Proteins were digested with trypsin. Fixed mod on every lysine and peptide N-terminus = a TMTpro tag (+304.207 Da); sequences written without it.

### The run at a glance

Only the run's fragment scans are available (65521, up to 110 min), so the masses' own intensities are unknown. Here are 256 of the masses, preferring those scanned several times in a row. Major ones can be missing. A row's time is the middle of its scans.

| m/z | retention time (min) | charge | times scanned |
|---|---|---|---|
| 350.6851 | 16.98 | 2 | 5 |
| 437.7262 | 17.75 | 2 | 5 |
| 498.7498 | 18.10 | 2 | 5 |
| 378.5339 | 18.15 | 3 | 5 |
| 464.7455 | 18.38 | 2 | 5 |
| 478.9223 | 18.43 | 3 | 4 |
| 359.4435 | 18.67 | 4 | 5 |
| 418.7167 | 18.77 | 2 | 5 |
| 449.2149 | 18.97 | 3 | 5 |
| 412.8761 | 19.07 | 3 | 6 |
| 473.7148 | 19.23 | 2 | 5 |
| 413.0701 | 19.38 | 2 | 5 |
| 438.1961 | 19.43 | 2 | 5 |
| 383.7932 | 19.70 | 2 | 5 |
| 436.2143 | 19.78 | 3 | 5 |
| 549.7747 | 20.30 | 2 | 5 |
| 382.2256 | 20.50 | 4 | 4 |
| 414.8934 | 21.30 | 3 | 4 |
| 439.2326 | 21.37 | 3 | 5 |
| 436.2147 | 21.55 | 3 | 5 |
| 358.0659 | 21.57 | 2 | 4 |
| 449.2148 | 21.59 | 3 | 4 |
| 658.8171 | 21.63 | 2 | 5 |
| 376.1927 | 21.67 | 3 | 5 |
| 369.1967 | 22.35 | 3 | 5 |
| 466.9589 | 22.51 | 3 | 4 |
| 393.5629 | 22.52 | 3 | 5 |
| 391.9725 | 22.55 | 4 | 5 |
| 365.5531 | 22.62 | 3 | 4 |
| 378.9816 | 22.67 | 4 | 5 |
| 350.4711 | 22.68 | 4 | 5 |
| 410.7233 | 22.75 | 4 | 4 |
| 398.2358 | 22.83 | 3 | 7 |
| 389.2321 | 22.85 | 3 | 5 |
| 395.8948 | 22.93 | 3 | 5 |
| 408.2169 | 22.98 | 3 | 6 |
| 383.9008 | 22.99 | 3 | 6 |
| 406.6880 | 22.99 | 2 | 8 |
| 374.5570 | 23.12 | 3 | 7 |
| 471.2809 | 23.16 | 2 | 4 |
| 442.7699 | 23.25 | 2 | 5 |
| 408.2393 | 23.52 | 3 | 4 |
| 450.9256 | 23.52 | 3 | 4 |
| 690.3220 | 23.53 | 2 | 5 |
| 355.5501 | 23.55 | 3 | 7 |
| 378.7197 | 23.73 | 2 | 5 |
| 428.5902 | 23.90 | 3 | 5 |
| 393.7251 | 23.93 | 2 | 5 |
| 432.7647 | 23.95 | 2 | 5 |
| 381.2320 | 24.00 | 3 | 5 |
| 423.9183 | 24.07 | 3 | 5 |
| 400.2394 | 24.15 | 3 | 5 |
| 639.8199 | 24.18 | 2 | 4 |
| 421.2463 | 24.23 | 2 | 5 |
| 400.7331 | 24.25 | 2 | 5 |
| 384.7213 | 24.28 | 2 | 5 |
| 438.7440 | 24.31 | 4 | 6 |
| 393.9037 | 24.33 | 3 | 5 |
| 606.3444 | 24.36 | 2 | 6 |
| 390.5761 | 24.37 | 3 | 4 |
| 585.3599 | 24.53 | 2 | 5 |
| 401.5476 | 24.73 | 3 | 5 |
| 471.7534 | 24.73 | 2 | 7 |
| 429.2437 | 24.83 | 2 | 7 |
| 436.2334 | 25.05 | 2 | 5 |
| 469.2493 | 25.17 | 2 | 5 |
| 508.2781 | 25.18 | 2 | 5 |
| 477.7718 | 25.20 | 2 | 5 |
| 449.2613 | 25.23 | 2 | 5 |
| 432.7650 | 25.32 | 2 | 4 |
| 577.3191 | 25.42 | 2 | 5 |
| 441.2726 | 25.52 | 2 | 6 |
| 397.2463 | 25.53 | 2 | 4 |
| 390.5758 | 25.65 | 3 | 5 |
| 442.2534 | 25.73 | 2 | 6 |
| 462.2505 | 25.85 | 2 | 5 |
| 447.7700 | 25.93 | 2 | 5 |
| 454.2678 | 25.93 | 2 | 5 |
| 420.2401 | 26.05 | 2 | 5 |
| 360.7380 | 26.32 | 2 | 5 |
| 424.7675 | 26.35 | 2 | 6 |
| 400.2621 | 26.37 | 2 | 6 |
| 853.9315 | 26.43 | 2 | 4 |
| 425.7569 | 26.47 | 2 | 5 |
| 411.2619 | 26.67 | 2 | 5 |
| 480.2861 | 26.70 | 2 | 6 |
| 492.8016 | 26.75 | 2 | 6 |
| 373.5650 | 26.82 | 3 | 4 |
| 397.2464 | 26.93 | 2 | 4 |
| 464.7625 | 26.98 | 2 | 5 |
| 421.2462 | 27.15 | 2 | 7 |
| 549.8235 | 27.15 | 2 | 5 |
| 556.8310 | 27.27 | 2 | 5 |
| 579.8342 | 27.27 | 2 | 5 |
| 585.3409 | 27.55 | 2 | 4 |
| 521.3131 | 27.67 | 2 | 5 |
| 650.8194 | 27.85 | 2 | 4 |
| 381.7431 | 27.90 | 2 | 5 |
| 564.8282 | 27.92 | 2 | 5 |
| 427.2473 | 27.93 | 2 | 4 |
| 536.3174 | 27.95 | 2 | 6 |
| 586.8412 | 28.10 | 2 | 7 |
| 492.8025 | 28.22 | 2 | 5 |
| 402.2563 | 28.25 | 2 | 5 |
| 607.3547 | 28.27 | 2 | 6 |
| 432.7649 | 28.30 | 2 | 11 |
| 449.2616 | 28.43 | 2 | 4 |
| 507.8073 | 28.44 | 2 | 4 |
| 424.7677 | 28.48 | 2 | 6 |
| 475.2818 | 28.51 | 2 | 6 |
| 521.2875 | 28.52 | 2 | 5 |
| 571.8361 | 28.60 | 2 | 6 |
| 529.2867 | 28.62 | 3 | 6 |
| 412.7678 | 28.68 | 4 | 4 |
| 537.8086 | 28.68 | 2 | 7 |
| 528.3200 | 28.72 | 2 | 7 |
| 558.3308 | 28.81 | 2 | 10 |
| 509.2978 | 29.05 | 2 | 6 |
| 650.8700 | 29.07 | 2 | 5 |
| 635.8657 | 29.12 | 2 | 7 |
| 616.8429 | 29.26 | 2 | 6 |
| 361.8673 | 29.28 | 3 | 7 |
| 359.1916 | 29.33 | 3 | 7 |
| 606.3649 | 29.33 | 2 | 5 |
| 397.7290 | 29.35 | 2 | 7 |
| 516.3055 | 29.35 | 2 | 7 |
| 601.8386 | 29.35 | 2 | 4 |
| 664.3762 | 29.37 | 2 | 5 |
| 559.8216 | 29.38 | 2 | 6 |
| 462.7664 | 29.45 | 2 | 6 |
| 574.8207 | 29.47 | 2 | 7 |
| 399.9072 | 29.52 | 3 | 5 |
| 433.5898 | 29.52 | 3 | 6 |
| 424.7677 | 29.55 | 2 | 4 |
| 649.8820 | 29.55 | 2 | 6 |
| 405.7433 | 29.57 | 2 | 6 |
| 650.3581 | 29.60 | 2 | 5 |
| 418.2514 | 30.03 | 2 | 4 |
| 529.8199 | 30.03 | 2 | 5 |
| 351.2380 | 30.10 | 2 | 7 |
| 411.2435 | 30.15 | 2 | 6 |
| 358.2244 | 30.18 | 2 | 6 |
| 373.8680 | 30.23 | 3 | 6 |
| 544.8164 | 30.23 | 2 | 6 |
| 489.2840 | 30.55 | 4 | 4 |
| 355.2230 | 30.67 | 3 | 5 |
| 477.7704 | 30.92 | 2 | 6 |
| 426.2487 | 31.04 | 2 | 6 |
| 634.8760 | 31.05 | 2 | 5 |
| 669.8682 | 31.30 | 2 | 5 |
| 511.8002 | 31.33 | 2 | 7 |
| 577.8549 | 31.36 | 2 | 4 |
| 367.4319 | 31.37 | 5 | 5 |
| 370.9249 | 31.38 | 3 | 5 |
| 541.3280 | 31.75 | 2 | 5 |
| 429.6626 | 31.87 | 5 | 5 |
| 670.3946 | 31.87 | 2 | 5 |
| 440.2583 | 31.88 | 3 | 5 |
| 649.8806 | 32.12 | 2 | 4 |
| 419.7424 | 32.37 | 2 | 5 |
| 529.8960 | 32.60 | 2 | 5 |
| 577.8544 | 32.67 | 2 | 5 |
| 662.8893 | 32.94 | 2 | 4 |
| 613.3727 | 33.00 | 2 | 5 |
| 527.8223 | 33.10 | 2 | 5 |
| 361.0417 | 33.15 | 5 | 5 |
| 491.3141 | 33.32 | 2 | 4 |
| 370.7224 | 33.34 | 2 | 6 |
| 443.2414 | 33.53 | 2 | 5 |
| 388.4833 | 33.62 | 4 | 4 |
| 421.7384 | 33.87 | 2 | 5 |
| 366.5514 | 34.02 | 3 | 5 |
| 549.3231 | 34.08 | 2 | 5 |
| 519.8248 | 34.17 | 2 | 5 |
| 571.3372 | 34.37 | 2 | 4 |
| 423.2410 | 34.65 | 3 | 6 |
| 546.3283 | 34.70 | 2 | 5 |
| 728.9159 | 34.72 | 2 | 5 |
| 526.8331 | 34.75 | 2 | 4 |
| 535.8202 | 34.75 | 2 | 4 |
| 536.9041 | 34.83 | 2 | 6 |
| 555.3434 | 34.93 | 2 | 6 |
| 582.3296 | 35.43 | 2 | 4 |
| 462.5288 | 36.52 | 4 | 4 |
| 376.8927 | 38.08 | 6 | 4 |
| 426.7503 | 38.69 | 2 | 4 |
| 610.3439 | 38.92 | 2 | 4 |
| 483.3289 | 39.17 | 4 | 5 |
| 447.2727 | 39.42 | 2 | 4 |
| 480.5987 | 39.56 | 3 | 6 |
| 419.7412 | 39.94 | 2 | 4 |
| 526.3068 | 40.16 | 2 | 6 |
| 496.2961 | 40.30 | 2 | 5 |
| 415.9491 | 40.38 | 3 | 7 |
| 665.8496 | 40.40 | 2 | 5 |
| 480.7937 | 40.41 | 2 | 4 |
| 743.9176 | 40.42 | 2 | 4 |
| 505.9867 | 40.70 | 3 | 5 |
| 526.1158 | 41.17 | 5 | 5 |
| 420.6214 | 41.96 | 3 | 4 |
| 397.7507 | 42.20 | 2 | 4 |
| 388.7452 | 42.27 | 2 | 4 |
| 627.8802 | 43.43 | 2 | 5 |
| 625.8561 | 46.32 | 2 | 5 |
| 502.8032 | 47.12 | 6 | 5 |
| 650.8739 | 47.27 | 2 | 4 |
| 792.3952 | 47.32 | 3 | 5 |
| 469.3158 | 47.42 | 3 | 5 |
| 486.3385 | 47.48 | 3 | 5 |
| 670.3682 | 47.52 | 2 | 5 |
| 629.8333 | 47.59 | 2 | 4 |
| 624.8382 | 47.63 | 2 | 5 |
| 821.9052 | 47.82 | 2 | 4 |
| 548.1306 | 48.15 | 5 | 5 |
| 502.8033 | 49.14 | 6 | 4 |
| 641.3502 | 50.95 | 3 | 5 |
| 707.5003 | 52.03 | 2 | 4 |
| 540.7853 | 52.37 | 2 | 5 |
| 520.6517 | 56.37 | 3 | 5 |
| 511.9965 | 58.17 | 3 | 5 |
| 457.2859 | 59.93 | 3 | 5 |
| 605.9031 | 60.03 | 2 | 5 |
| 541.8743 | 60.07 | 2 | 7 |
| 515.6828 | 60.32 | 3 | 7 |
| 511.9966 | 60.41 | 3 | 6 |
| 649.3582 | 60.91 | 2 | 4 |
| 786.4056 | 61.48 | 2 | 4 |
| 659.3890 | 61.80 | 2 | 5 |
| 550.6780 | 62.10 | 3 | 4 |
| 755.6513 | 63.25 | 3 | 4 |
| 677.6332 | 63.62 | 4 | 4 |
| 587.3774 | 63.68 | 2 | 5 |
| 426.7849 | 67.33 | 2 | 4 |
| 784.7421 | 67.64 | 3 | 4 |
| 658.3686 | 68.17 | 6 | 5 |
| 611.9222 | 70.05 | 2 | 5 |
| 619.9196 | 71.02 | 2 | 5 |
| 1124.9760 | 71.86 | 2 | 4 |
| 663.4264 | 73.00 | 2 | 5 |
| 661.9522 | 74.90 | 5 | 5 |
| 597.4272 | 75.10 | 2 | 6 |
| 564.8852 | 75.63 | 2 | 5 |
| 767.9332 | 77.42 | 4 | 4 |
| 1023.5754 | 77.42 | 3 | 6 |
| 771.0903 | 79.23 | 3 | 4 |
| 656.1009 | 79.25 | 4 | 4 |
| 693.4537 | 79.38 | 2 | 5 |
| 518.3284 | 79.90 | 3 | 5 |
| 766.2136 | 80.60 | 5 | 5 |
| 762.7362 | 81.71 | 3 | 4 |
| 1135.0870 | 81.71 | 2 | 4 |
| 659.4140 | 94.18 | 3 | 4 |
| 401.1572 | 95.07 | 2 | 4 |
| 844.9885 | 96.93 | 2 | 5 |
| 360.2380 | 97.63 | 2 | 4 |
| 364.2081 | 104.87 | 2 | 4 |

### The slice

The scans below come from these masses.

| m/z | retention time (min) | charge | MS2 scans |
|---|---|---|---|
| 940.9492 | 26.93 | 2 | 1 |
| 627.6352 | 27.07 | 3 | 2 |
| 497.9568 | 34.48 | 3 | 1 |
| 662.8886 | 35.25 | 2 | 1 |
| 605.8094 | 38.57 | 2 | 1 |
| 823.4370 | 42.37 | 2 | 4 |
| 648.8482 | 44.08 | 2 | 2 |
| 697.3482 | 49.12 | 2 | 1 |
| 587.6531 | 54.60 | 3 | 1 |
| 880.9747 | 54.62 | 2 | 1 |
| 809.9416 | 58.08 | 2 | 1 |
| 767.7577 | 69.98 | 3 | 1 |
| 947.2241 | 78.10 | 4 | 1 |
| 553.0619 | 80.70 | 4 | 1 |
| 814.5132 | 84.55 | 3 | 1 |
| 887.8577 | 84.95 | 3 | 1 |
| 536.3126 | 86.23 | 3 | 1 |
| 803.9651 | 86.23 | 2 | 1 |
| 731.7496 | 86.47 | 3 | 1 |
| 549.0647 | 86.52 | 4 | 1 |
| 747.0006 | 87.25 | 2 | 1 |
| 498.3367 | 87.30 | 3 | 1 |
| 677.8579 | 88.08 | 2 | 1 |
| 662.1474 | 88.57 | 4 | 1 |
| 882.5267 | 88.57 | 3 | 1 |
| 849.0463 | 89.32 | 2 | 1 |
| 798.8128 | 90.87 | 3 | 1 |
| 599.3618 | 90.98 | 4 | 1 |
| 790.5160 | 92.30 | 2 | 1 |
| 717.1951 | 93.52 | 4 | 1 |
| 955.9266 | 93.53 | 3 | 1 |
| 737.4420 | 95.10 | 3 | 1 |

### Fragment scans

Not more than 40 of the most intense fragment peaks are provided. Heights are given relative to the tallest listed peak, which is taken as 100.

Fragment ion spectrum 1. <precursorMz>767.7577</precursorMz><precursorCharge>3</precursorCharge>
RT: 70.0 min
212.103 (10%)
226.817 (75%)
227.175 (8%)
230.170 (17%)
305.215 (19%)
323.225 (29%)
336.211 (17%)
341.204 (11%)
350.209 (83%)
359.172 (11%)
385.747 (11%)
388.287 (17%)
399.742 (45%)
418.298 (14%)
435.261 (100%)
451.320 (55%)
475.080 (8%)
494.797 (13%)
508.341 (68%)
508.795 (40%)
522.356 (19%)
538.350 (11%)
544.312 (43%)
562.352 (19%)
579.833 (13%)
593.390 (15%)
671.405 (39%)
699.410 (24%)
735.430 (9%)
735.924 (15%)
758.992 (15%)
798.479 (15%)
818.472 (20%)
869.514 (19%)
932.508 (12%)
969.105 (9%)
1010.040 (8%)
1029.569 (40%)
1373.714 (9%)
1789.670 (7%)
Peak labels:
y1: 451.320
y2: 508.341
y3: 671.405
y4: 818.472
y5: 932.508
y6: 1029.569
b1: 418.298
b3: 562.352
b4: 699.410
b4 2+: 350.209
b5: 798.479
b5 2+: 399.742
b6: 869.514
b6 2+: 435.261
b7 2+: 508.795
b8 2+: 544.312
b9 2+: 579.833
b4-H2O 2+: 341.204
internal NP: 212.103
internal PNF: 359.172
tag ion: 305.215
Candidate sequences:
- LGSHVAFAANPNFYGK - very high

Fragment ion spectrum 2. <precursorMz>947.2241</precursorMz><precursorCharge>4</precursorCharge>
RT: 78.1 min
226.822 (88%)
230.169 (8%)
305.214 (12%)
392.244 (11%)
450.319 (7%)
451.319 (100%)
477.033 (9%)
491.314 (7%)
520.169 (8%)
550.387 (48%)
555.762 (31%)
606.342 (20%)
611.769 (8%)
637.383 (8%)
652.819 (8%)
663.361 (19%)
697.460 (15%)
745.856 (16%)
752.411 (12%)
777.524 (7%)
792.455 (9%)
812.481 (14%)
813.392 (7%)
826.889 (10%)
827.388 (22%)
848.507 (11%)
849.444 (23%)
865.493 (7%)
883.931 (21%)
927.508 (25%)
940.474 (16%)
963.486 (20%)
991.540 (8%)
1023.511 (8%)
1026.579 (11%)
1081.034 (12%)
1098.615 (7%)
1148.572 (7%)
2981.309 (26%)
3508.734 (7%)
Peak labels:
y1: 451.319
y2: 550.387
y3: 697.460
y4: 812.481
y5: 927.508
y6: 1026.579
b1: 392.244
b2: 491.314
b3: 606.342
b4: 663.361
b5: 849.444
b6: 963.486
internal NM[Oxidation]EE: 520.169
internal PFKD: 792.455
tag ion: 305.214
Candidate sequences:
- SVDGWNM[Oxidation]EEPFKDQADNTAVDDFVK - very high

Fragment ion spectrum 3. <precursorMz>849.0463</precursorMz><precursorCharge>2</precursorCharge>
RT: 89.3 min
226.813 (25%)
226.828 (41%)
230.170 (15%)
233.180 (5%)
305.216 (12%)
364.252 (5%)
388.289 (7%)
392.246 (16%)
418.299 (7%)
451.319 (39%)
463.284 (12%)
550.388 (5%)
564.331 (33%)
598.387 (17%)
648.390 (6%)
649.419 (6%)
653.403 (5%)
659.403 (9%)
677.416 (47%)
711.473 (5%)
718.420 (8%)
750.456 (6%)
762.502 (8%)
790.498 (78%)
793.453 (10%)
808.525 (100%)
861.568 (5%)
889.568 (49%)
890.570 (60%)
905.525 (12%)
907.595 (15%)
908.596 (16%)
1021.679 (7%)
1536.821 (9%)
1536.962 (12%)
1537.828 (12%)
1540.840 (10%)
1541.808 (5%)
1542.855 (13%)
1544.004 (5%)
Peak labels:
y1: 451.319
y2: 598.387
y3: 711.473
y4: 808.525
y5: 907.595
b1: 392.246
b2: 463.284
b3: 564.331
b4: 677.416
b5: 790.498
b6: 889.568
y5-NH3: 890.570
b4-H2O: 659.403
a1: 364.252
a4: 649.419
a5: 762.502
a6: 861.568
tag ion: 305.216
y5 isotope: 908.596
Candidate sequences:
- SATLLVPLFK - very high

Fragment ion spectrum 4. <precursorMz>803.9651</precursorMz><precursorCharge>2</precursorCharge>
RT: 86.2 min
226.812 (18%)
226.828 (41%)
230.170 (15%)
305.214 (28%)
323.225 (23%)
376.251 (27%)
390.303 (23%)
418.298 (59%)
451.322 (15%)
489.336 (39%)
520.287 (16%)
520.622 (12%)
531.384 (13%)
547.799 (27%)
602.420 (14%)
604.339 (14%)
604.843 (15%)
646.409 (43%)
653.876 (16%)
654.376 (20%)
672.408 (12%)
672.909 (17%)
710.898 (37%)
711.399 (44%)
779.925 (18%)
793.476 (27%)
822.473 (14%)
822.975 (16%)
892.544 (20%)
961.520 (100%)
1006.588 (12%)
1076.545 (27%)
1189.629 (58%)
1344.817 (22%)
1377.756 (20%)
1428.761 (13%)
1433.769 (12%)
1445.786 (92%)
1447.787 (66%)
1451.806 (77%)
Peak labels:
y8: 961.520
y9: 1076.545
y10: 1189.629
b1: 418.298
b2: 531.384
b3: 646.409
b4: 793.476
b5: 892.544
b6: 1006.588
a1: 390.303
tag ion: 305.214
Candidate sequences:
- ILDFVNQAVQR - very high

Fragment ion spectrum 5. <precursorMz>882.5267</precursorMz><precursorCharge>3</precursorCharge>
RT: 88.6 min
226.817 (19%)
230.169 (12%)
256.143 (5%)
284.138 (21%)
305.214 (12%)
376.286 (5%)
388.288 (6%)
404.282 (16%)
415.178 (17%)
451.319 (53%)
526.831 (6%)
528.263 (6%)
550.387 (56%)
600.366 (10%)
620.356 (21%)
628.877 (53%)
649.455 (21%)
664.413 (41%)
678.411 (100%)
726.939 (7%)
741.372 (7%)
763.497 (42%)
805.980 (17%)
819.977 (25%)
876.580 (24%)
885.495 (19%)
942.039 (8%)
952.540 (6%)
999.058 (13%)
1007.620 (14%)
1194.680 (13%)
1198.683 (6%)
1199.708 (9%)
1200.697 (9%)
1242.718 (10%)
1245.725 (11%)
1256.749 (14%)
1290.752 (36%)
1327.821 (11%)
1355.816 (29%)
Peak labels:
y1: 451.319
y2: 550.387
y3: 649.455
y4: 763.497
y5: 876.580
y6: 1007.620
y8: 1290.752
b1: 404.282
b3: 620.356
b4 2+: 526.831
b5 2+: 600.366
b6: 1256.749
b6 2+: 628.877
b7: 1355.816
b7 2+: 678.411
b8 2+: 726.939
b9 2+: 819.977
b10 2+: 885.495
b11 2+: 942.039
b12 2+: 999.058
a1: 376.286
a7: 1327.821
internal PW-CO: 256.143
internal PW: 284.138
internal PWM: 415.178
internal PWMI: 528.263
internal PWMINV: 741.372
tag ion: 305.214
Candidate sequences:
- VTDKFGVPWMINVVK - very high

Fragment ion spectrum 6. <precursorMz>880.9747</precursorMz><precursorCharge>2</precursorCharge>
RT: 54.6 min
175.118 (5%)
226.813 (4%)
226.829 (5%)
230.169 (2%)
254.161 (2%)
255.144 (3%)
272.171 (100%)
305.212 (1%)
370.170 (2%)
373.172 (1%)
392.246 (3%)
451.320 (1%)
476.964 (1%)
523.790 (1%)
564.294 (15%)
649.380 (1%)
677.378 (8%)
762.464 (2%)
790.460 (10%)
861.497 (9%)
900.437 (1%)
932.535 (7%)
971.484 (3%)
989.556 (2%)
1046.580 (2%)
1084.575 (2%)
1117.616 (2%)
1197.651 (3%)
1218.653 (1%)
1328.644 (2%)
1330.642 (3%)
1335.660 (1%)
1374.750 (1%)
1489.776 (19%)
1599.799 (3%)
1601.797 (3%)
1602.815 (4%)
Peak labels:
y1: 175.118
y2: 272.171
y11: 971.484
y12: 1084.575
y13: 1197.651
b1: 392.246
b3: 564.294
b4: 677.378
b5: 790.460
b6: 861.497
b7: 932.535
b8: 989.556
b9: 1046.580
b10: 1117.616
b11: 1218.653
b13: 1374.750
b14: 1489.776
y2-H2O: 254.161
y2-NH3: 255.144
y3-NH3: 370.170
a4: 649.380
a5: 762.464
internal TGVD: 373.172
tag ion: 305.212
Candidate sequences:
- SGDIIAAGGATGVDPR - very high

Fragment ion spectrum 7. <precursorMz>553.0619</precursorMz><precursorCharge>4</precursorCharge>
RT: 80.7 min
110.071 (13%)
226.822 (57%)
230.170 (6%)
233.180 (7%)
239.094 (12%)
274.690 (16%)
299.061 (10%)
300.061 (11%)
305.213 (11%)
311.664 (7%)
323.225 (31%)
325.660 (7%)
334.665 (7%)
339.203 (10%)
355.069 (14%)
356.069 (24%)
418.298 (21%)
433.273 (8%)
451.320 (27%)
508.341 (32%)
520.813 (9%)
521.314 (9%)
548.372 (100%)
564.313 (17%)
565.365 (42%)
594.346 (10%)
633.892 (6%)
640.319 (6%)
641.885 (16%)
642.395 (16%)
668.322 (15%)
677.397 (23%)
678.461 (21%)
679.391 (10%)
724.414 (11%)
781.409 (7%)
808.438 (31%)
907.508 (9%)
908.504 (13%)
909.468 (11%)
Peak labels:
y1: 451.320
y2: 548.372
y2 2+: 274.690
y7 2+: 520.813
y8 2+: 594.346
b3: 668.322
b4: 781.409
b6: 909.468
immonium H: 110.071
tag ion: 305.213
y7 2+ isotope: 521.314
Candidate sequences:
- M[Oxidation]DTLAGIFGIGQHPK - very high

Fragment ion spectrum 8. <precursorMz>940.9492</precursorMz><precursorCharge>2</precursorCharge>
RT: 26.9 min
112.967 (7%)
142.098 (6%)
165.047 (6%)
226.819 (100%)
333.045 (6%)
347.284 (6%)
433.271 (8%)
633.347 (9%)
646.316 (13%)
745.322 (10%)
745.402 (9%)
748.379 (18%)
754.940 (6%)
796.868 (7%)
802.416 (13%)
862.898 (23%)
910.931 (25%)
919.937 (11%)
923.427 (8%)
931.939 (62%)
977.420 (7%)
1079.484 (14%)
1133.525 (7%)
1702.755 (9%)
Peak labels:
y6: 646.316
y7: 802.416
y10: 1133.525
b1: 433.271
b3: 633.347
b4: 748.379
b7: 1079.484
b11 2+: 796.868
precursor-H2O 2+: 931.939
Candidate sequences:
- QAEDESDREVEGGR - high

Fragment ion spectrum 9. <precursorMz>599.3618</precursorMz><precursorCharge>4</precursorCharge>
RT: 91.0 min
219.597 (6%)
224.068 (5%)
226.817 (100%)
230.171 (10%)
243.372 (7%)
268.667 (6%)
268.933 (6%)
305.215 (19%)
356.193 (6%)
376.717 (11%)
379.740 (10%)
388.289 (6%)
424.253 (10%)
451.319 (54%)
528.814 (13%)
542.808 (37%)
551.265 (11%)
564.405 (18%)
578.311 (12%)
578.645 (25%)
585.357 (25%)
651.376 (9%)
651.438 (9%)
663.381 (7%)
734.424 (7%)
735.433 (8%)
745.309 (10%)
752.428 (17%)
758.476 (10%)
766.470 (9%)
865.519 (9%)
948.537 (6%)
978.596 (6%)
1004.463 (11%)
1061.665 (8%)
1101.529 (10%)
Peak labels:
y1: 451.319
y2: 564.405
y3: 651.438
y4: 766.470
y7: 1061.665
b3: 651.376
b4: 752.428
b5: 865.519
b6: 978.596
b4-H2O: 734.424
internal INAG: 356.193
tag ion: 305.215
Candidate sequences:
- QFATLINAGIPVVDSLK - very high

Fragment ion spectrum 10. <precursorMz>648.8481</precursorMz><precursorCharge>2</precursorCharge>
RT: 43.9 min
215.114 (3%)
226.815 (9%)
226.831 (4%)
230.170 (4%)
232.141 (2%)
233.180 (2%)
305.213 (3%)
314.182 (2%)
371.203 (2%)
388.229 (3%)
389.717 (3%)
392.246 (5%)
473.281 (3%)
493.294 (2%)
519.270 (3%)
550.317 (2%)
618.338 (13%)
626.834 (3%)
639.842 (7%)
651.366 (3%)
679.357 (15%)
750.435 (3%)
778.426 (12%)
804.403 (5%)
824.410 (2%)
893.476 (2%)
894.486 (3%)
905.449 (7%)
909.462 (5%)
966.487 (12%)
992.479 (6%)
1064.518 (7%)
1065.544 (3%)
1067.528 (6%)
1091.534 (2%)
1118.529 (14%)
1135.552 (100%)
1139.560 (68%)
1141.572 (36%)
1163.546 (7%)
Peak labels:
y2: 232.141
y4: 388.229
y5: 519.270
y6: 618.338
y8: 804.403
y9: 905.449
b1: 392.246
b2: 493.294
b3: 550.317
b4: 679.357
b5: 778.426
b6: 909.462
b7: 966.487
y2-NH3: 215.114
y3-NH3: 314.182
y4-NH3: 371.203
a4: 651.366
a5: 750.435
precursor-H2O 2+: 639.842
tag ion: 305.213
Candidate sequences:
- STGEVMGVGR - very high

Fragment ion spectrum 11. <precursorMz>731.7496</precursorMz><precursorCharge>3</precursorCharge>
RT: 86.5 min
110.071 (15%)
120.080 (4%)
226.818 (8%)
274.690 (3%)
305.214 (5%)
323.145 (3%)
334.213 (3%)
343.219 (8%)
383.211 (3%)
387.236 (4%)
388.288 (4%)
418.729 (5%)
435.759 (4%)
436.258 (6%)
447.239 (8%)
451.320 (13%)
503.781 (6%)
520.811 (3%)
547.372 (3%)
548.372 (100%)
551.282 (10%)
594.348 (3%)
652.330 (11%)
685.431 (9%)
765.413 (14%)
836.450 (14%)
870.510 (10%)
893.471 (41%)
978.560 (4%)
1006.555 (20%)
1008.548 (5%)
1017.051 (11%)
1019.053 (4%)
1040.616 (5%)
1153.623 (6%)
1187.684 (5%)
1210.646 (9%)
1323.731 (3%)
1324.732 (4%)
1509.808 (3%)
Compared with scan 7, the neutral mass is about 15.99 Da lighter. Recurring here: that scan's y1, y2, y2 2+, y7 2+ and y8 2+. Moved by the same mass: that scan's b3 to 652.330, b4 to 765.413, b6 to 893.471.
Peak labels:
y1: 451.320
y2: 548.372
y2 2+: 274.690
y3: 685.431
y3 2+: 343.219
y5: 870.510
y5 2+: 435.759
y7: 1040.616
y7 2+: 520.811
y8: 1187.684
y8 2+: 594.348
b1: 436.258
b2: 551.282
b3: 652.330
b4: 765.413
b5: 836.450
b6: 893.471
b7: 1006.555
b8: 1153.623
b9: 1210.646
b10: 1323.731
a7: 978.560
internal GQH: 323.145
immonium H: 110.071
immonium F: 120.080
tag ion: 305.214
b10 isotope: 1324.732
Candidate sequences:
- MDTLAGIFGIGQHPK - very high

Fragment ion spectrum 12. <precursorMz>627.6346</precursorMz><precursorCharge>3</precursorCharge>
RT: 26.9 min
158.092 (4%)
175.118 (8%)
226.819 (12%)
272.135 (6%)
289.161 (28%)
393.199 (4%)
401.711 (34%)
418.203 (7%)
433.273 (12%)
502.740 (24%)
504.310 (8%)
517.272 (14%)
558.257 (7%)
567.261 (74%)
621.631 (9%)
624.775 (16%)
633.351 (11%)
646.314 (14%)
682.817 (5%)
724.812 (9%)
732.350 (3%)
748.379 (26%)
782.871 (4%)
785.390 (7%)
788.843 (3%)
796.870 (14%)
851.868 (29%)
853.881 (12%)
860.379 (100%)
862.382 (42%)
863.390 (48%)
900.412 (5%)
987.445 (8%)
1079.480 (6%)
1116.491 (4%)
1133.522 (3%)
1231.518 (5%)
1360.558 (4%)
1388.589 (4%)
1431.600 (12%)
Same neutral mass as scan 8, at another charge and at about the same time. The peaks in common include that scan's b1, b3, b4, b7, b11 2+, y6 and y10.
Peak labels:
y1: 175.118
y3: 289.161
y4: 418.203
y5: 517.272
y6: 646.314
y7 2+: 401.711
y9 2+: 502.740
y10: 1133.522
y10 2+: 567.261
y11 2+: 624.775
y13 2+: 724.812
b1: 433.273
b2: 504.310
b3: 633.351
b4: 748.379
b7: 1079.480
b9 2+: 682.817
b10 2+: 732.350
b11 2+: 796.870
y1-NH3: 158.092
y3-NH3: 272.135
y7-NH3: 785.390
y7-NH3 2+: 393.199
y8-NH3: 900.412
y9-NH3: 987.445
y10-NH3: 1116.491
y10-H2O 2+: 558.257
y11-NH3: 1231.518
y12-NH3: 1360.558
y13-NH3: 1431.600
precursor-H2O 3+: 621.631
Candidate sequences:
- QAEDESDREVEGGR - very high

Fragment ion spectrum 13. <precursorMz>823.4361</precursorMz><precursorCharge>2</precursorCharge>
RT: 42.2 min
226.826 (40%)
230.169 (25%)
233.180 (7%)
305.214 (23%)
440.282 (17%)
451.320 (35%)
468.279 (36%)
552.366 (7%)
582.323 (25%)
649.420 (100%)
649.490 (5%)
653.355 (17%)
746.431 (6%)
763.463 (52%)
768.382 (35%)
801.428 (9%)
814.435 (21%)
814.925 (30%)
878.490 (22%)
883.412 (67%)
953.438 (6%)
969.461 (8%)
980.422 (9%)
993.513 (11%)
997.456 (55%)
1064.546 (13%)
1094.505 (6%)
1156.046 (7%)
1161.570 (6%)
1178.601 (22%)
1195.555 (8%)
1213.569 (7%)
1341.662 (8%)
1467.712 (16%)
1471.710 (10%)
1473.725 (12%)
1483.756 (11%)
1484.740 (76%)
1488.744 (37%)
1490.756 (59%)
Peak labels:
y1: 451.320
y2: 552.366
y3: 649.420
y4: 763.463
y5: 878.490
y6: 993.513
y7: 1064.546
y8: 1178.601
b1: 468.279
b2: 582.323
b3: 653.355
b4: 768.382
b5: 883.412
b6: 997.456
b7: 1094.505
b8: 1195.555
y4-NH3: 746.431
y8-NH3: 1161.570
b6-NH3: 980.422
a1: 440.282
a6: 969.461
precursor-H2O 2+: 814.435
precursor-NH3 2+: 814.925
tag ion: 305.214
Candidate sequences:
- YNAN[Deamidated]DNPTK - very high

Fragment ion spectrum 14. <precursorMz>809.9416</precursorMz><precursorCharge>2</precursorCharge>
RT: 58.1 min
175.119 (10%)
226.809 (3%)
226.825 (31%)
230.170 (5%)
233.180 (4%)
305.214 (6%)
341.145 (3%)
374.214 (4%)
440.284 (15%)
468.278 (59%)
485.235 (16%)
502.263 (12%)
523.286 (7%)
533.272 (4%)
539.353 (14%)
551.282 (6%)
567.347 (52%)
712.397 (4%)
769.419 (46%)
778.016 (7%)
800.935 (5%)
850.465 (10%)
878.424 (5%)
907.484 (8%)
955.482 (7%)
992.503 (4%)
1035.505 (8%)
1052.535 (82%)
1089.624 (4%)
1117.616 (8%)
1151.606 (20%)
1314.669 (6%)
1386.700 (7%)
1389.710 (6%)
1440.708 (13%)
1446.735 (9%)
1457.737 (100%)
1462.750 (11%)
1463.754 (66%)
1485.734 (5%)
Peak labels:
y1: 175.119
y4: 502.263
y6: 712.397
y7: 769.419
y9: 955.482
y10: 1052.535
y11: 1151.606
b1: 468.278
b2: 567.347
b5: 850.465
b6: 907.484
b8: 1117.616
y4-NH3: 485.235
y10-NH3: 1035.505
a1: 440.284
a2: 539.353
a8: 1089.624
precursor-H2O 2+: 800.935
internal PGEG: 341.145
internal PGEGPL: 551.282
tag ion: 305.214
Candidate sequences:
- YVPGEGPLPTER - very high

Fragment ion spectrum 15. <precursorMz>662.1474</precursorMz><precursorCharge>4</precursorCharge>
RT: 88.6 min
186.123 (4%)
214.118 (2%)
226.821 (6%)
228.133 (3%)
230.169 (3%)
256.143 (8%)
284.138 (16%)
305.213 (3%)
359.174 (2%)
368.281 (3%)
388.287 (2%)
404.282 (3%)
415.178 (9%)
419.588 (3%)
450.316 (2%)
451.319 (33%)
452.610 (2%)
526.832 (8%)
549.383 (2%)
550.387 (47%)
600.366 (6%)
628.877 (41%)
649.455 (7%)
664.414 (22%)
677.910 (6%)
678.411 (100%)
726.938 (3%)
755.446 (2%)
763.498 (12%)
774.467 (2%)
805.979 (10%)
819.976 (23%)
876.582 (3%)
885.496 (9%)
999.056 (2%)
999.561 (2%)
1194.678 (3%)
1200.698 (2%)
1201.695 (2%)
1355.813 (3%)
Same neutral mass as scan 5, at another charge and at about the same time. Shared peaks include scan 5's b9 2+, b10 2+, b12 2+, y1, y2, y3, y4 and y5.
Peak labels:
y1: 451.319
y2: 550.387
y3: 649.455
y4: 763.498
y5: 876.582
b1: 404.282
b4 2+: 526.832
b5 2+: 600.366
b6 2+: 628.877
b7: 1355.813
b7 2+: 678.411
b8 2+: 726.938
b9 2+: 819.976
b10 2+: 885.496
b12 2+: 999.056
internal NV-CO: 186.123
internal NV: 214.118
internal IN: 228.133
internal PW-CO: 256.143
internal PW: 284.138
internal MIN: 359.174
internal PWM: 415.178
tag ion: 305.213
b12 2+ isotope: 999.561
Candidate sequences:
- VTDKFGVPWMINVVK - very high

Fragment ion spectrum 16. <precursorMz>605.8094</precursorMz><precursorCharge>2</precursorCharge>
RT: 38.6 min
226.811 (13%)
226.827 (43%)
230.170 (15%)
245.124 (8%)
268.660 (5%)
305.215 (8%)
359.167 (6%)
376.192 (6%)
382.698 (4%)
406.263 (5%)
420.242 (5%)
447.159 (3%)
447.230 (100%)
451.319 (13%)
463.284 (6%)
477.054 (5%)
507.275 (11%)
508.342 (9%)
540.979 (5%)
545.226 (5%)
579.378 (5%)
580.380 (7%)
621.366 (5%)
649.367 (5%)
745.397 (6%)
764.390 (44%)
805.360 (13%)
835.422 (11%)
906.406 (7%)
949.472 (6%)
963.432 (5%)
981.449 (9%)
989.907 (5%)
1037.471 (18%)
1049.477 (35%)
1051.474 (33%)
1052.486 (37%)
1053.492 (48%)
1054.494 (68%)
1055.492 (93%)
Peak labels:
y3: 376.192
y4: 447.230
y7: 805.360
b1: 406.263
b2: 463.284
b3: 649.367
b4: 764.390
b5: 835.422
b6: 949.472
y2-NH3: 245.124
y3-NH3: 359.167
a3: 621.366
tag ion: 305.215
Candidate sequences:
- TGWDANSR - very high

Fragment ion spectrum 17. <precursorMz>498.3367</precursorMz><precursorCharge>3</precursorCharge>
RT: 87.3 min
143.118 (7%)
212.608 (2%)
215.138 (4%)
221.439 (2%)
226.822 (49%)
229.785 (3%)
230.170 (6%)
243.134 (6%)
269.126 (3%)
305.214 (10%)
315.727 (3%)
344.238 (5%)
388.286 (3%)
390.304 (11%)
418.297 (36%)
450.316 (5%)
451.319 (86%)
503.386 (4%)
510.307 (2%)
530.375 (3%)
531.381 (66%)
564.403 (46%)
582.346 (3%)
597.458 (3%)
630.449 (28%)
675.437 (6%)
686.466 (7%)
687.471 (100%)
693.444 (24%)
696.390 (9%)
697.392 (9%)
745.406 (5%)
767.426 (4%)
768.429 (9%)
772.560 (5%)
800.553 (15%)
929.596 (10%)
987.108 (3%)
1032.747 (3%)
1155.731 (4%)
Peak labels:
y1: 451.319
y2: 564.403
y3: 693.444
b1: 418.297
b2: 531.381
b3: 630.449
b4: 687.471
b5: 800.553
b6: 929.596
y3-H2O: 675.437
a1: 390.304
a2: 503.386
a5: 772.560
internal LE-CO: 215.138
internal LE: 243.134
tag ion: 305.214
Candidate sequences:
- LLVGLELK - very high

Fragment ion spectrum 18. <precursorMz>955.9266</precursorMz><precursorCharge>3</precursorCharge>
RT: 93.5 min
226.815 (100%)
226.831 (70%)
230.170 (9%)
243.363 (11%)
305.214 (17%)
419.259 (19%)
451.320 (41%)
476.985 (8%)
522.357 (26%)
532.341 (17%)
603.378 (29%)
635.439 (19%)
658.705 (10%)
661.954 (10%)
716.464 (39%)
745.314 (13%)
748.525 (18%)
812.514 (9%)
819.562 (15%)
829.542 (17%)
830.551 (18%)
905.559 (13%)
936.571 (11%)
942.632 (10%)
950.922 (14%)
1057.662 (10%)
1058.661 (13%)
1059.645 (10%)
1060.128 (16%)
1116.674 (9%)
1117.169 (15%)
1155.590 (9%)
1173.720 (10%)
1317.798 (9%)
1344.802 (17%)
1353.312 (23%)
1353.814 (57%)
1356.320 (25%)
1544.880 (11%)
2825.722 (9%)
Peak labels:
y1: 451.320
y2: 522.357
y3: 635.439
y4: 748.525
y5: 819.562
y7 2+: 661.954
b1: 419.259
b2: 532.341
b3: 603.378
b4: 716.464
b5: 829.542
b6: 942.632
b7: 1057.662
b5-NH3: 812.514
tag ion: 305.214
b5 isotope: 830.551
b7 isotope: 1058.661
Candidate sequences:
- NLALLLDSVANDKAALIAK - very high

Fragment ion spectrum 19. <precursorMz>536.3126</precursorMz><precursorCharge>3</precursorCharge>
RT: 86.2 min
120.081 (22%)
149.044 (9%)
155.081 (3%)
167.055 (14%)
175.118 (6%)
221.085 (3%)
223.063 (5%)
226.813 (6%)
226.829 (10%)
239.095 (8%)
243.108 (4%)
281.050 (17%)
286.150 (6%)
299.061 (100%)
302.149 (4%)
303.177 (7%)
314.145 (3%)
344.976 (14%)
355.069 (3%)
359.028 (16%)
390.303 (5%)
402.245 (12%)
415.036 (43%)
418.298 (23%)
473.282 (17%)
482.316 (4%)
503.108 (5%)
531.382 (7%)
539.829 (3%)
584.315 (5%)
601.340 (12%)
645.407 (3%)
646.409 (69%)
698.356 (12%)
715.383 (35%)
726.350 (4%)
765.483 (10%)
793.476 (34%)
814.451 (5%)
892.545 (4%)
The same neutral mass as scan 4, in a different charge state and at about the same time. Shared peaks include scan 4's b1, b2, b3, b4 and b5.
Peak labels:
y1: 175.118
y2: 303.177
y3: 402.245
y4: 473.282
y5: 601.340
y6: 715.383
y7: 814.451
b1: 418.298
b2: 531.382
b3: 646.409
b4: 793.476
b5: 892.545
y2-NH3: 286.150
y5-NH3: 584.315
y6-NH3: 698.356
a1: 390.303
a4: 765.483
internal NQ: 243.108
internal NQA: 314.145
immonium F: 120.081
Candidate sequences:
- ILDFVNQAVQR - very high

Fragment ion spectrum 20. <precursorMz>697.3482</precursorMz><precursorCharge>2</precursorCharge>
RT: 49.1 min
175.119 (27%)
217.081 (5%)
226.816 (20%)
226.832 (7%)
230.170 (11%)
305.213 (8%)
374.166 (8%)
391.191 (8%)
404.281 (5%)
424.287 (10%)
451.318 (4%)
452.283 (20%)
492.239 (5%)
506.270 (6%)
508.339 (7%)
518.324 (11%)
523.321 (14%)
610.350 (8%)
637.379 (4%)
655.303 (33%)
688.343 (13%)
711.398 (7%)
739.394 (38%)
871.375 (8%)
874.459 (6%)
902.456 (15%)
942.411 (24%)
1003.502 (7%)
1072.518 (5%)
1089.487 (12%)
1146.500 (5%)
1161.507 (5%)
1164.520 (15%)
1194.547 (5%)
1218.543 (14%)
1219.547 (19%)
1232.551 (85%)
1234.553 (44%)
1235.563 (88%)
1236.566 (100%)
Peak labels:
y1: 175.119
y3: 391.191
y4: 492.239
y5: 655.303
y7: 871.375
y8: 942.411
b1: 452.283
b2: 523.321
b3: 610.350
b4: 739.394
b5: 902.456
b6: 1003.502
y3-NH3: 374.166
b7-H2O: 1072.518
a1: 424.287
a4: 711.398
a5: 874.459
precursor-H2O 2+: 688.343
tag ion: 305.213
Candidate sequences:
- FASEYTSER - very high

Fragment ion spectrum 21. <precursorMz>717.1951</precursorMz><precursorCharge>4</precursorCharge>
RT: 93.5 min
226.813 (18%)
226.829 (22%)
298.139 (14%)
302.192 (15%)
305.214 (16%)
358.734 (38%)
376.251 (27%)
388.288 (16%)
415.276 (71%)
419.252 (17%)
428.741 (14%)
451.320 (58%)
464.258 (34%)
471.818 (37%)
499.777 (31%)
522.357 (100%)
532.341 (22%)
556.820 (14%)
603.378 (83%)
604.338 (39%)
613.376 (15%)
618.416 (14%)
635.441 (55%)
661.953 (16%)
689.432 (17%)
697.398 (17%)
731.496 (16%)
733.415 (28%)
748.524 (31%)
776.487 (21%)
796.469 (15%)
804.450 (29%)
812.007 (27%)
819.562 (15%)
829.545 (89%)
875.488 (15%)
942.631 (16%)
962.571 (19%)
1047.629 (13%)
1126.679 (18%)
The same neutral mass as scan 18, in a different charge state and at about the same time. Recurring here: scan 18's b5, b6, y1, y2, y3, y4, y5 and y7 2+.
Peak labels:
y1: 451.320
y2: 522.357
y3: 635.441
y4: 748.524
y5: 819.562
y7 2+: 661.953
y9 2+: 776.487
y10 2+: 812.007
y13 2+: 962.571
b2: 532.341
b3: 603.378
b5: 829.545
b6: 942.631
y3-NH3: 618.416
y4-NH3: 731.496
b8-H2O: 1126.679
internal ANDK: 733.415
tag ion: 305.214
Candidate sequences:
- NLALLLDSVANDKAALIAK - very high

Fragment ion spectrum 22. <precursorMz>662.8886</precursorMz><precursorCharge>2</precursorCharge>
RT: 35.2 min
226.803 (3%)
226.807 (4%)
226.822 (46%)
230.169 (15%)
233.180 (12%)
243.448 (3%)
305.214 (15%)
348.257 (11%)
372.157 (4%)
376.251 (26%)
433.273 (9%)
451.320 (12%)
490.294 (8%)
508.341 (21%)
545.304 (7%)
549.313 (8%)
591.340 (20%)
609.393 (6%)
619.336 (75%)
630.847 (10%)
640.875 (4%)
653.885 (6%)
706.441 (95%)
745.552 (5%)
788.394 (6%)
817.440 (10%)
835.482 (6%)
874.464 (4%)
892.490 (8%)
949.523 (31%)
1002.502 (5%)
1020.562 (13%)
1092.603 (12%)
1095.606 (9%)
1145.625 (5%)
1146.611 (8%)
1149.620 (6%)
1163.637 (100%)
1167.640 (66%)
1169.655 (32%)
Peak labels:
y1: 451.320
y2: 508.341
y3: 609.393
y4: 706.441
y5: 835.482
y7: 949.523
b1: 376.251
b2: 433.273
b3: 490.294
b4: 619.336
b6: 817.440
b7: 874.464
a1: 348.257
a4: 591.340
precursor-H2O 2+: 653.885
tag ion: 305.214
Candidate sequences:
- AGGEPTGK - very high

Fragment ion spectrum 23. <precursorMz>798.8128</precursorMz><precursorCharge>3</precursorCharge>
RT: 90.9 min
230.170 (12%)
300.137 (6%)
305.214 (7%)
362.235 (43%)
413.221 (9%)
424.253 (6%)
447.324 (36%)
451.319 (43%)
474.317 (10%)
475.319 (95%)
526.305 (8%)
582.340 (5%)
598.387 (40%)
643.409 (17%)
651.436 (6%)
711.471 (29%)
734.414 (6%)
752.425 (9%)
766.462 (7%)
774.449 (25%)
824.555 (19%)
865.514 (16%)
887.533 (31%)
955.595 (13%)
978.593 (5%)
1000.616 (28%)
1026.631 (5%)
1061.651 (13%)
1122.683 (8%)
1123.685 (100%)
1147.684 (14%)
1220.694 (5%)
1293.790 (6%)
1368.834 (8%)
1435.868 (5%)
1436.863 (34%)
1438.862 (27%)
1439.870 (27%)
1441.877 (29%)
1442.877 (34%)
The same neutral mass as scan 9, in a different charge state and at about the same time. Shared peaks include that scan's b4, b5, b6, y1, y3, y4 and y7.
Peak labels:
y1: 451.319
y3: 651.436
y4: 766.462
y7: 1061.651
b4: 752.425
b5: 865.514
b6: 978.593
b9: 1220.694
b4-H2O: 734.414
tag ion: 305.214
Candidate sequences:
- QFATLINAGIPVVDSLK - high
Further peaks fit a co-eluting peptide: GIPAMLLFK [z=2] - b2 475.319, y2 598.387, b4 643.409, y3 711.471, b5 774.449, y4 824.555, b6 887.533, y5 955.595, b7 1000.616, y6 1026.631, y7 1123.685, b8 1147.684

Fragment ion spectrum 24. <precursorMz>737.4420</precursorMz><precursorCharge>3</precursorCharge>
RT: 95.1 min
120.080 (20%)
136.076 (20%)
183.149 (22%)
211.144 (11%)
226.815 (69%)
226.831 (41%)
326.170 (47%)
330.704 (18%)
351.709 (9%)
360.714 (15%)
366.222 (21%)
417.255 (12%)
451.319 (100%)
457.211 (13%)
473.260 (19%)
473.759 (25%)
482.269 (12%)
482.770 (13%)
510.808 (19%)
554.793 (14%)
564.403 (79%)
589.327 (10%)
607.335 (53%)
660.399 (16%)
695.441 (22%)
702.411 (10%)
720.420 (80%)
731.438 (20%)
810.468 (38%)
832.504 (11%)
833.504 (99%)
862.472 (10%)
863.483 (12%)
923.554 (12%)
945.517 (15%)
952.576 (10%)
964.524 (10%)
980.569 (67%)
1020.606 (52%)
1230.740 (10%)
Peak labels:
y1: 451.319
y2: 564.403
y3: 695.441
y4: 810.468
y5: 923.554
y6: 1020.606
y6 2+: 510.808
y8: 1230.740
b3: 607.335
b4: 720.420
b5: 833.504
b6: 980.569
b3-H2O: 589.327
b4-H2O: 702.411
a6: 952.576
precursor-H2O 3+: 731.438
internal PL-CO: 183.149
internal PL: 211.144
internal PLD: 326.170
internal PLDM: 457.211
immonium F: 120.080
Candidate sequences:
- SNTILFPLPLDMIK - very high

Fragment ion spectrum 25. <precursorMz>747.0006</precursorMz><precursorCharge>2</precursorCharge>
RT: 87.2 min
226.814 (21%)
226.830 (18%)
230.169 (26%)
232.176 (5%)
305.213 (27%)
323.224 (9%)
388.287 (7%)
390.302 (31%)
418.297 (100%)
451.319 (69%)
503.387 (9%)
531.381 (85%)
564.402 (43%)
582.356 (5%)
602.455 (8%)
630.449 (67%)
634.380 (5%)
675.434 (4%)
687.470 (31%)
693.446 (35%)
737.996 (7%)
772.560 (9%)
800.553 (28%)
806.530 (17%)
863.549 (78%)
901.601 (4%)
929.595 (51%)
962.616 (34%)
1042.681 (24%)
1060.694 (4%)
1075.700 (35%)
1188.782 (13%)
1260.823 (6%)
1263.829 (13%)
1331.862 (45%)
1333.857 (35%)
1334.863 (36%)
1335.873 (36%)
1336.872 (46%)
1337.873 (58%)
The same neutral mass as scan 17, at another charge and at about the same time. The peaks in common include scan 17's b2, b3, b4, b5, b6, y1, y2 and y3.
Peak labels:
y1: 451.319
y2: 564.402
y3: 693.446
y4: 806.530
y5: 863.549
y6: 962.616
y7: 1075.700
b1: 418.297
b2: 531.381
b3: 630.449
b4: 687.470
b5: 800.553
b6: 929.595
b7: 1042.681
y3-H2O: 675.434
a1: 390.302
a2: 503.387
a3: 602.455
a5: 772.560
a6: 901.601
precursor-H2O 2+: 737.996
tag ion: 305.213
Candidate sequences:
- LLVGLELK - very high

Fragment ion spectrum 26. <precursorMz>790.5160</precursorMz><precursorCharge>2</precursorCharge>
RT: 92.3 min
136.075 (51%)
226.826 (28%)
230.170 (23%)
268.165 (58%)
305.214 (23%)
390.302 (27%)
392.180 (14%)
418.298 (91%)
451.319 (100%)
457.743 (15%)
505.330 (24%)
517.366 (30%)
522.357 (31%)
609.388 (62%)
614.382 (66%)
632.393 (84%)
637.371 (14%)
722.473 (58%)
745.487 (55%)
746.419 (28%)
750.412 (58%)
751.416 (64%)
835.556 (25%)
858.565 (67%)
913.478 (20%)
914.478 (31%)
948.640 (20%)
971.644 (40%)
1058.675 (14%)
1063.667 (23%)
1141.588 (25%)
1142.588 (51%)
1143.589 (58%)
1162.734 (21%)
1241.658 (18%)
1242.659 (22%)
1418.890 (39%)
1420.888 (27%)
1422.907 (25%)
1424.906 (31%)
Peak labels:
y1: 451.319
y2: 522.357
y3: 609.388
y4: 722.473
y5: 835.556
y6: 948.640
y7: 1063.667
y8: 1162.734
b1: 418.298
b2: 517.366
b3: 632.393
b5: 858.565
b6: 971.644
b7: 1058.675
y2-NH3: 505.330
b3-H2O: 614.382
a1: 390.302
tag ion: 305.214
Candidate sequences:
- LVDLILSAK - very high

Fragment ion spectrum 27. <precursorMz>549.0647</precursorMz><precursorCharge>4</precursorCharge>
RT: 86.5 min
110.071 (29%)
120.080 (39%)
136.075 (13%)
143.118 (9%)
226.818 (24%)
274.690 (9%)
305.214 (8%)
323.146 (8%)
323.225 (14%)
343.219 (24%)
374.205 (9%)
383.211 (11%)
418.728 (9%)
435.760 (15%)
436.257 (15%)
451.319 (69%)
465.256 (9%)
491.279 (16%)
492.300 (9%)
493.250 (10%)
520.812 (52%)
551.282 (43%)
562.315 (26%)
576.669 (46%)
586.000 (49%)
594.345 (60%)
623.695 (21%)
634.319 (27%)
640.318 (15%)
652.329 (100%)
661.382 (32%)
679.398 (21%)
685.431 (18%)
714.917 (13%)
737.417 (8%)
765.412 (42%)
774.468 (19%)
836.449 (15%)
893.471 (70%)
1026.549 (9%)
The same neutral mass as scan 11, at another charge and at about the same time. Shared peaks include scan 11's b6, y1, y2 2+, y3, y3 2+, y5 2+, y7 2+ and y8 2+.
Peak labels:
y1: 451.319
y2 2+: 274.690
y3: 685.431
y3 2+: 343.219
y5 2+: 435.760
y6 2+: 492.300
y7 2+: 520.812
y8 2+: 594.345
y10 2+: 679.398
y11 2+: 714.917
b1: 436.257
b2: 551.282
b3: 652.329
b4: 765.412
b5: 836.449
b6: 893.471
b3-H2O: 634.319
a4: 737.417
internal GQH: 323.146
immonium H: 110.071
immonium F: 120.080
tag ion: 305.214
Candidate sequences:
- MDTLAGIFGIGQHPK - very high

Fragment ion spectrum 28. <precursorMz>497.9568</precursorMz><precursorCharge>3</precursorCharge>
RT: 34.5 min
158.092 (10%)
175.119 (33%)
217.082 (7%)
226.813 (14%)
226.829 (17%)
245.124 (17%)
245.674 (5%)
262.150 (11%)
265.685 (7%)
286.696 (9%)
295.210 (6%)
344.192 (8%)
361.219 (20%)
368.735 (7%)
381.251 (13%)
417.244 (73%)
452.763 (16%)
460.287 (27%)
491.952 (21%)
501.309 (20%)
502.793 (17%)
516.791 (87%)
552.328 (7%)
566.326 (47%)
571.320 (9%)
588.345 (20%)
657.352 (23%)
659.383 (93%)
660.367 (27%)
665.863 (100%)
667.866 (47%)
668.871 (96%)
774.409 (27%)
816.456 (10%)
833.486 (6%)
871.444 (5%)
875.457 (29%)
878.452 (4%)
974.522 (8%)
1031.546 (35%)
Peak labels:
y1: 175.119
y2: 262.150
y3: 361.219
y4: 460.287
y5: 588.345
y6: 659.383
y7: 774.409
y8: 875.457
y9: 974.522
y10: 1031.546
b5: 833.486
b5 2+: 417.244
b6 2+: 452.763
b7 2+: 516.791
b8 2+: 566.326
y1-NH3: 158.092
y2-NH3: 245.124
y3-NH3: 344.192
y5-NH3: 571.320
b2-NH3: 501.309
b5-NH3: 816.456
precursor-H2O 3+: 491.952
internal TD: 217.082
Candidate sequences:
- RGVTDAQVVSR - very high

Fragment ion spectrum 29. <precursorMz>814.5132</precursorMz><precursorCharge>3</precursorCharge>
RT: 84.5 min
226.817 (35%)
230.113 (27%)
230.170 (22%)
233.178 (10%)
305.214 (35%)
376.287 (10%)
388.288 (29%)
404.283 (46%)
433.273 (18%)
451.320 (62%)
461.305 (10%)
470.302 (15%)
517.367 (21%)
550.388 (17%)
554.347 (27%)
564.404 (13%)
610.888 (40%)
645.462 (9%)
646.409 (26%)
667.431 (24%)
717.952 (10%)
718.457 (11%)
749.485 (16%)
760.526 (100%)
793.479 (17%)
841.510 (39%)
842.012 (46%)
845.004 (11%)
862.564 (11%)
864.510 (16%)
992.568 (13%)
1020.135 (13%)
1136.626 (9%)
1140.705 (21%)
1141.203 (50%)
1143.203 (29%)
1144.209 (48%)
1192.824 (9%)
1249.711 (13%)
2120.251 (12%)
Peak labels:
y1: 451.320
y2: 550.388
y4: 760.526
y5: 1192.824
b1: 404.283
b2: 517.367
b3: 646.409
b4: 793.479
b5: 864.510
b6: 992.568
b8: 1136.626
b9: 1249.711
b10 2+: 841.510
y3-H2O: 645.462
a1: 376.287
tag ion: 305.214
b10 2+ isotope: 842.012
Candidate sequences:
- VIEFAQSGLKPLVK - very high

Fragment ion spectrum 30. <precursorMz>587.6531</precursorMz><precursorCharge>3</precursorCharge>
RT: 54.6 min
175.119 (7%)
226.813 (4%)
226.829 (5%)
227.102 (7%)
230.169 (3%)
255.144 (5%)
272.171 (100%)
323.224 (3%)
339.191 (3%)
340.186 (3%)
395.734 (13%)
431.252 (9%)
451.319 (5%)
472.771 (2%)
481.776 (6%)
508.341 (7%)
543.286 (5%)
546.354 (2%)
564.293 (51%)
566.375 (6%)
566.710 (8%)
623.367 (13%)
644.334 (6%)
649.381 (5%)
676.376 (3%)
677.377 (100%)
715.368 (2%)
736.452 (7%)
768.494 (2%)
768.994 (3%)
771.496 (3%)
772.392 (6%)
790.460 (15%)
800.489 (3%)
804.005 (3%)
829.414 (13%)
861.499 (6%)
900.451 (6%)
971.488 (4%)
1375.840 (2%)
Same neutral mass as scan 6, at another charge and at about the same time. Shared peaks include scan 6's b3, b4, b5, b6, y1, y2 and y11.
Peak labels:
y1: 175.119
y2: 272.171
y5: 543.286
y6: 644.334
y7: 715.368
y8: 772.392
y9: 829.414
y10: 900.451
y11: 971.488
b3: 564.293
b4: 677.377
b5: 790.460
b6: 861.499
y2-NH3: 255.144
b2-H2O: 431.252
a4: 649.381
Candidate sequences:
- SGDIIAAGGATGVDPR - very high

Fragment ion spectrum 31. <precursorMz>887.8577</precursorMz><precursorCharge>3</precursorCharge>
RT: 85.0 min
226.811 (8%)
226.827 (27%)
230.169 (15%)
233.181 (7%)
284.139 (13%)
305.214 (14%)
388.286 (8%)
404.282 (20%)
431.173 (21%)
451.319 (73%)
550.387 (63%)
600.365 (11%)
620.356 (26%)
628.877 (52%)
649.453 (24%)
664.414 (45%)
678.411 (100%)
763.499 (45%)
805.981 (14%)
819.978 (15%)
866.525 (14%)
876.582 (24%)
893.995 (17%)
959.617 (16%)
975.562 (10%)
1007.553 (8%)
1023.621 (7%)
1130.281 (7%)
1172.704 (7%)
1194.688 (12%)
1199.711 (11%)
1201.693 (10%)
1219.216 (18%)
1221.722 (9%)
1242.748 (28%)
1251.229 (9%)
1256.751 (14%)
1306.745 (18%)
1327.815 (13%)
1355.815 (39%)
Compared with scan 15, the neutral mass is about 15.99 Da heavier. Recurring here: scan 15's b7, b7 2+, b9 2+, y1, y2, y3, y4 and y5.
Peak labels:
y1: 451.319
y2: 550.387
y3: 649.453
y4: 763.499
y5: 876.582
y6: 1023.621
y8: 1306.745
b1: 404.282
b3: 620.356
b5 2+: 600.365
b6: 1256.751
b6 2+: 628.877
b7: 1355.815
b7 2+: 678.411
b9 2+: 819.978
y6-CH4SO: 959.617
y8-CH4SO: 1242.748
a7: 1327.815
precursor-CH4SO 3+: 866.525
internal PW: 284.139
internal PWM[Oxidation]: 431.173
tag ion: 305.214
Candidate sequences:
- VTDKFGVPWM[Oxidation]INVVK - very high

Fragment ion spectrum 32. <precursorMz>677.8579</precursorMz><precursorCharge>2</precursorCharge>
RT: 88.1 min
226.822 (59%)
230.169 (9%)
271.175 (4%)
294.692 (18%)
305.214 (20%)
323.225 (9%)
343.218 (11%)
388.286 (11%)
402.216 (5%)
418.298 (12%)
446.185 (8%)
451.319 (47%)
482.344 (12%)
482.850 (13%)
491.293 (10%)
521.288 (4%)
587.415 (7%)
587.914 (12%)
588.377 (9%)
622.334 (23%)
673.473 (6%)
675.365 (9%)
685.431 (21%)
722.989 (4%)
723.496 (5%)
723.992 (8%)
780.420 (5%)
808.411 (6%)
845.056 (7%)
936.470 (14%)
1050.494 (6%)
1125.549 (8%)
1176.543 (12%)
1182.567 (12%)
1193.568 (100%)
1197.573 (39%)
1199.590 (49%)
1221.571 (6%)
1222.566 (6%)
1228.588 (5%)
Peak labels:
b1: 491.293
b2: 622.334
b3: 808.411
b4: 936.470
y2-NH3: 271.175
y3-NH3: 402.216
b5-NH3: 1050.494
a3: 780.420
tag ion: 305.214
Candidate sequences:
- WMWQMLR - high

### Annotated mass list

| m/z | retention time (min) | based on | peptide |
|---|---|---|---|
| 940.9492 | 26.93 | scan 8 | QAEDESDREVEGGR |
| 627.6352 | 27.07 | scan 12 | QAEDESDREVEGGR |
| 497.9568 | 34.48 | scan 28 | RGVTDAQVVSR |
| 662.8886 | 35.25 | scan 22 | AGGEPTGK |
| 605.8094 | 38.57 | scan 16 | TGWDANSR |
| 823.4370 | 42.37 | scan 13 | YNAN[Deamidated]DNPTK |
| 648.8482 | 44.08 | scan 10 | STGEVMGVGR |
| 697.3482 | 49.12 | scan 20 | FASEYTSER |
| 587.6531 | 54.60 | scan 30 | SGDIIAAGGATGVDPR |
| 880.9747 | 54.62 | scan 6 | SGDIIAAGGATGVDPR |
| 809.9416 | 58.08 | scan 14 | YVPGEGPLPTER |
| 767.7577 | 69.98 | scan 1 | LGSHVAFAANPNFYGK |
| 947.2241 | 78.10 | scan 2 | SVDGWNM[Oxidation]EEPFKDQADNTAVDDFVK |
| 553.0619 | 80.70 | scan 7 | M[Oxidation]DTLAGIFGIGQHPK |
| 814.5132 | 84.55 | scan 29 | VIEFAQSGLKPLVK |
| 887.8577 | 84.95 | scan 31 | VTDKFGVPWM[Oxidation]INVVK |
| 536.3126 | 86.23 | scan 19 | ILDFVNQAVQR |
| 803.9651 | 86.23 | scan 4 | ILDFVNQAVQR |
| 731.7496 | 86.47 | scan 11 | MDTLAGIFGIGQHPK |
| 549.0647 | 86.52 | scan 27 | MDTLAGIFGIGQHPK |
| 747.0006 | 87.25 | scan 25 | LLVGLELK |
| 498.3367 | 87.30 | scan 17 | LLVGLELK |
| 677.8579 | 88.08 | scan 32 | WMWQMLR |
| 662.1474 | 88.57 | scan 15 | VTDKFGVPWMINVVK |
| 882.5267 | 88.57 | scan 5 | VTDKFGVPWMINVVK |
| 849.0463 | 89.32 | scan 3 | SATLLVPLFK |
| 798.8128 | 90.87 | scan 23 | QFATLINAGIPVVDSLK |
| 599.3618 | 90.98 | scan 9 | QFATLINAGIPVVDSLK |
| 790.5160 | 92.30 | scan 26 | LVDLILSAK |
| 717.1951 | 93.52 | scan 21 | NLALLLDSVANDKAALIAK |
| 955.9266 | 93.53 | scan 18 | NLALLLDSVANDKAALIAK |
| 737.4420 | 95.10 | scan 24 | SNTILFPLPLDMIK |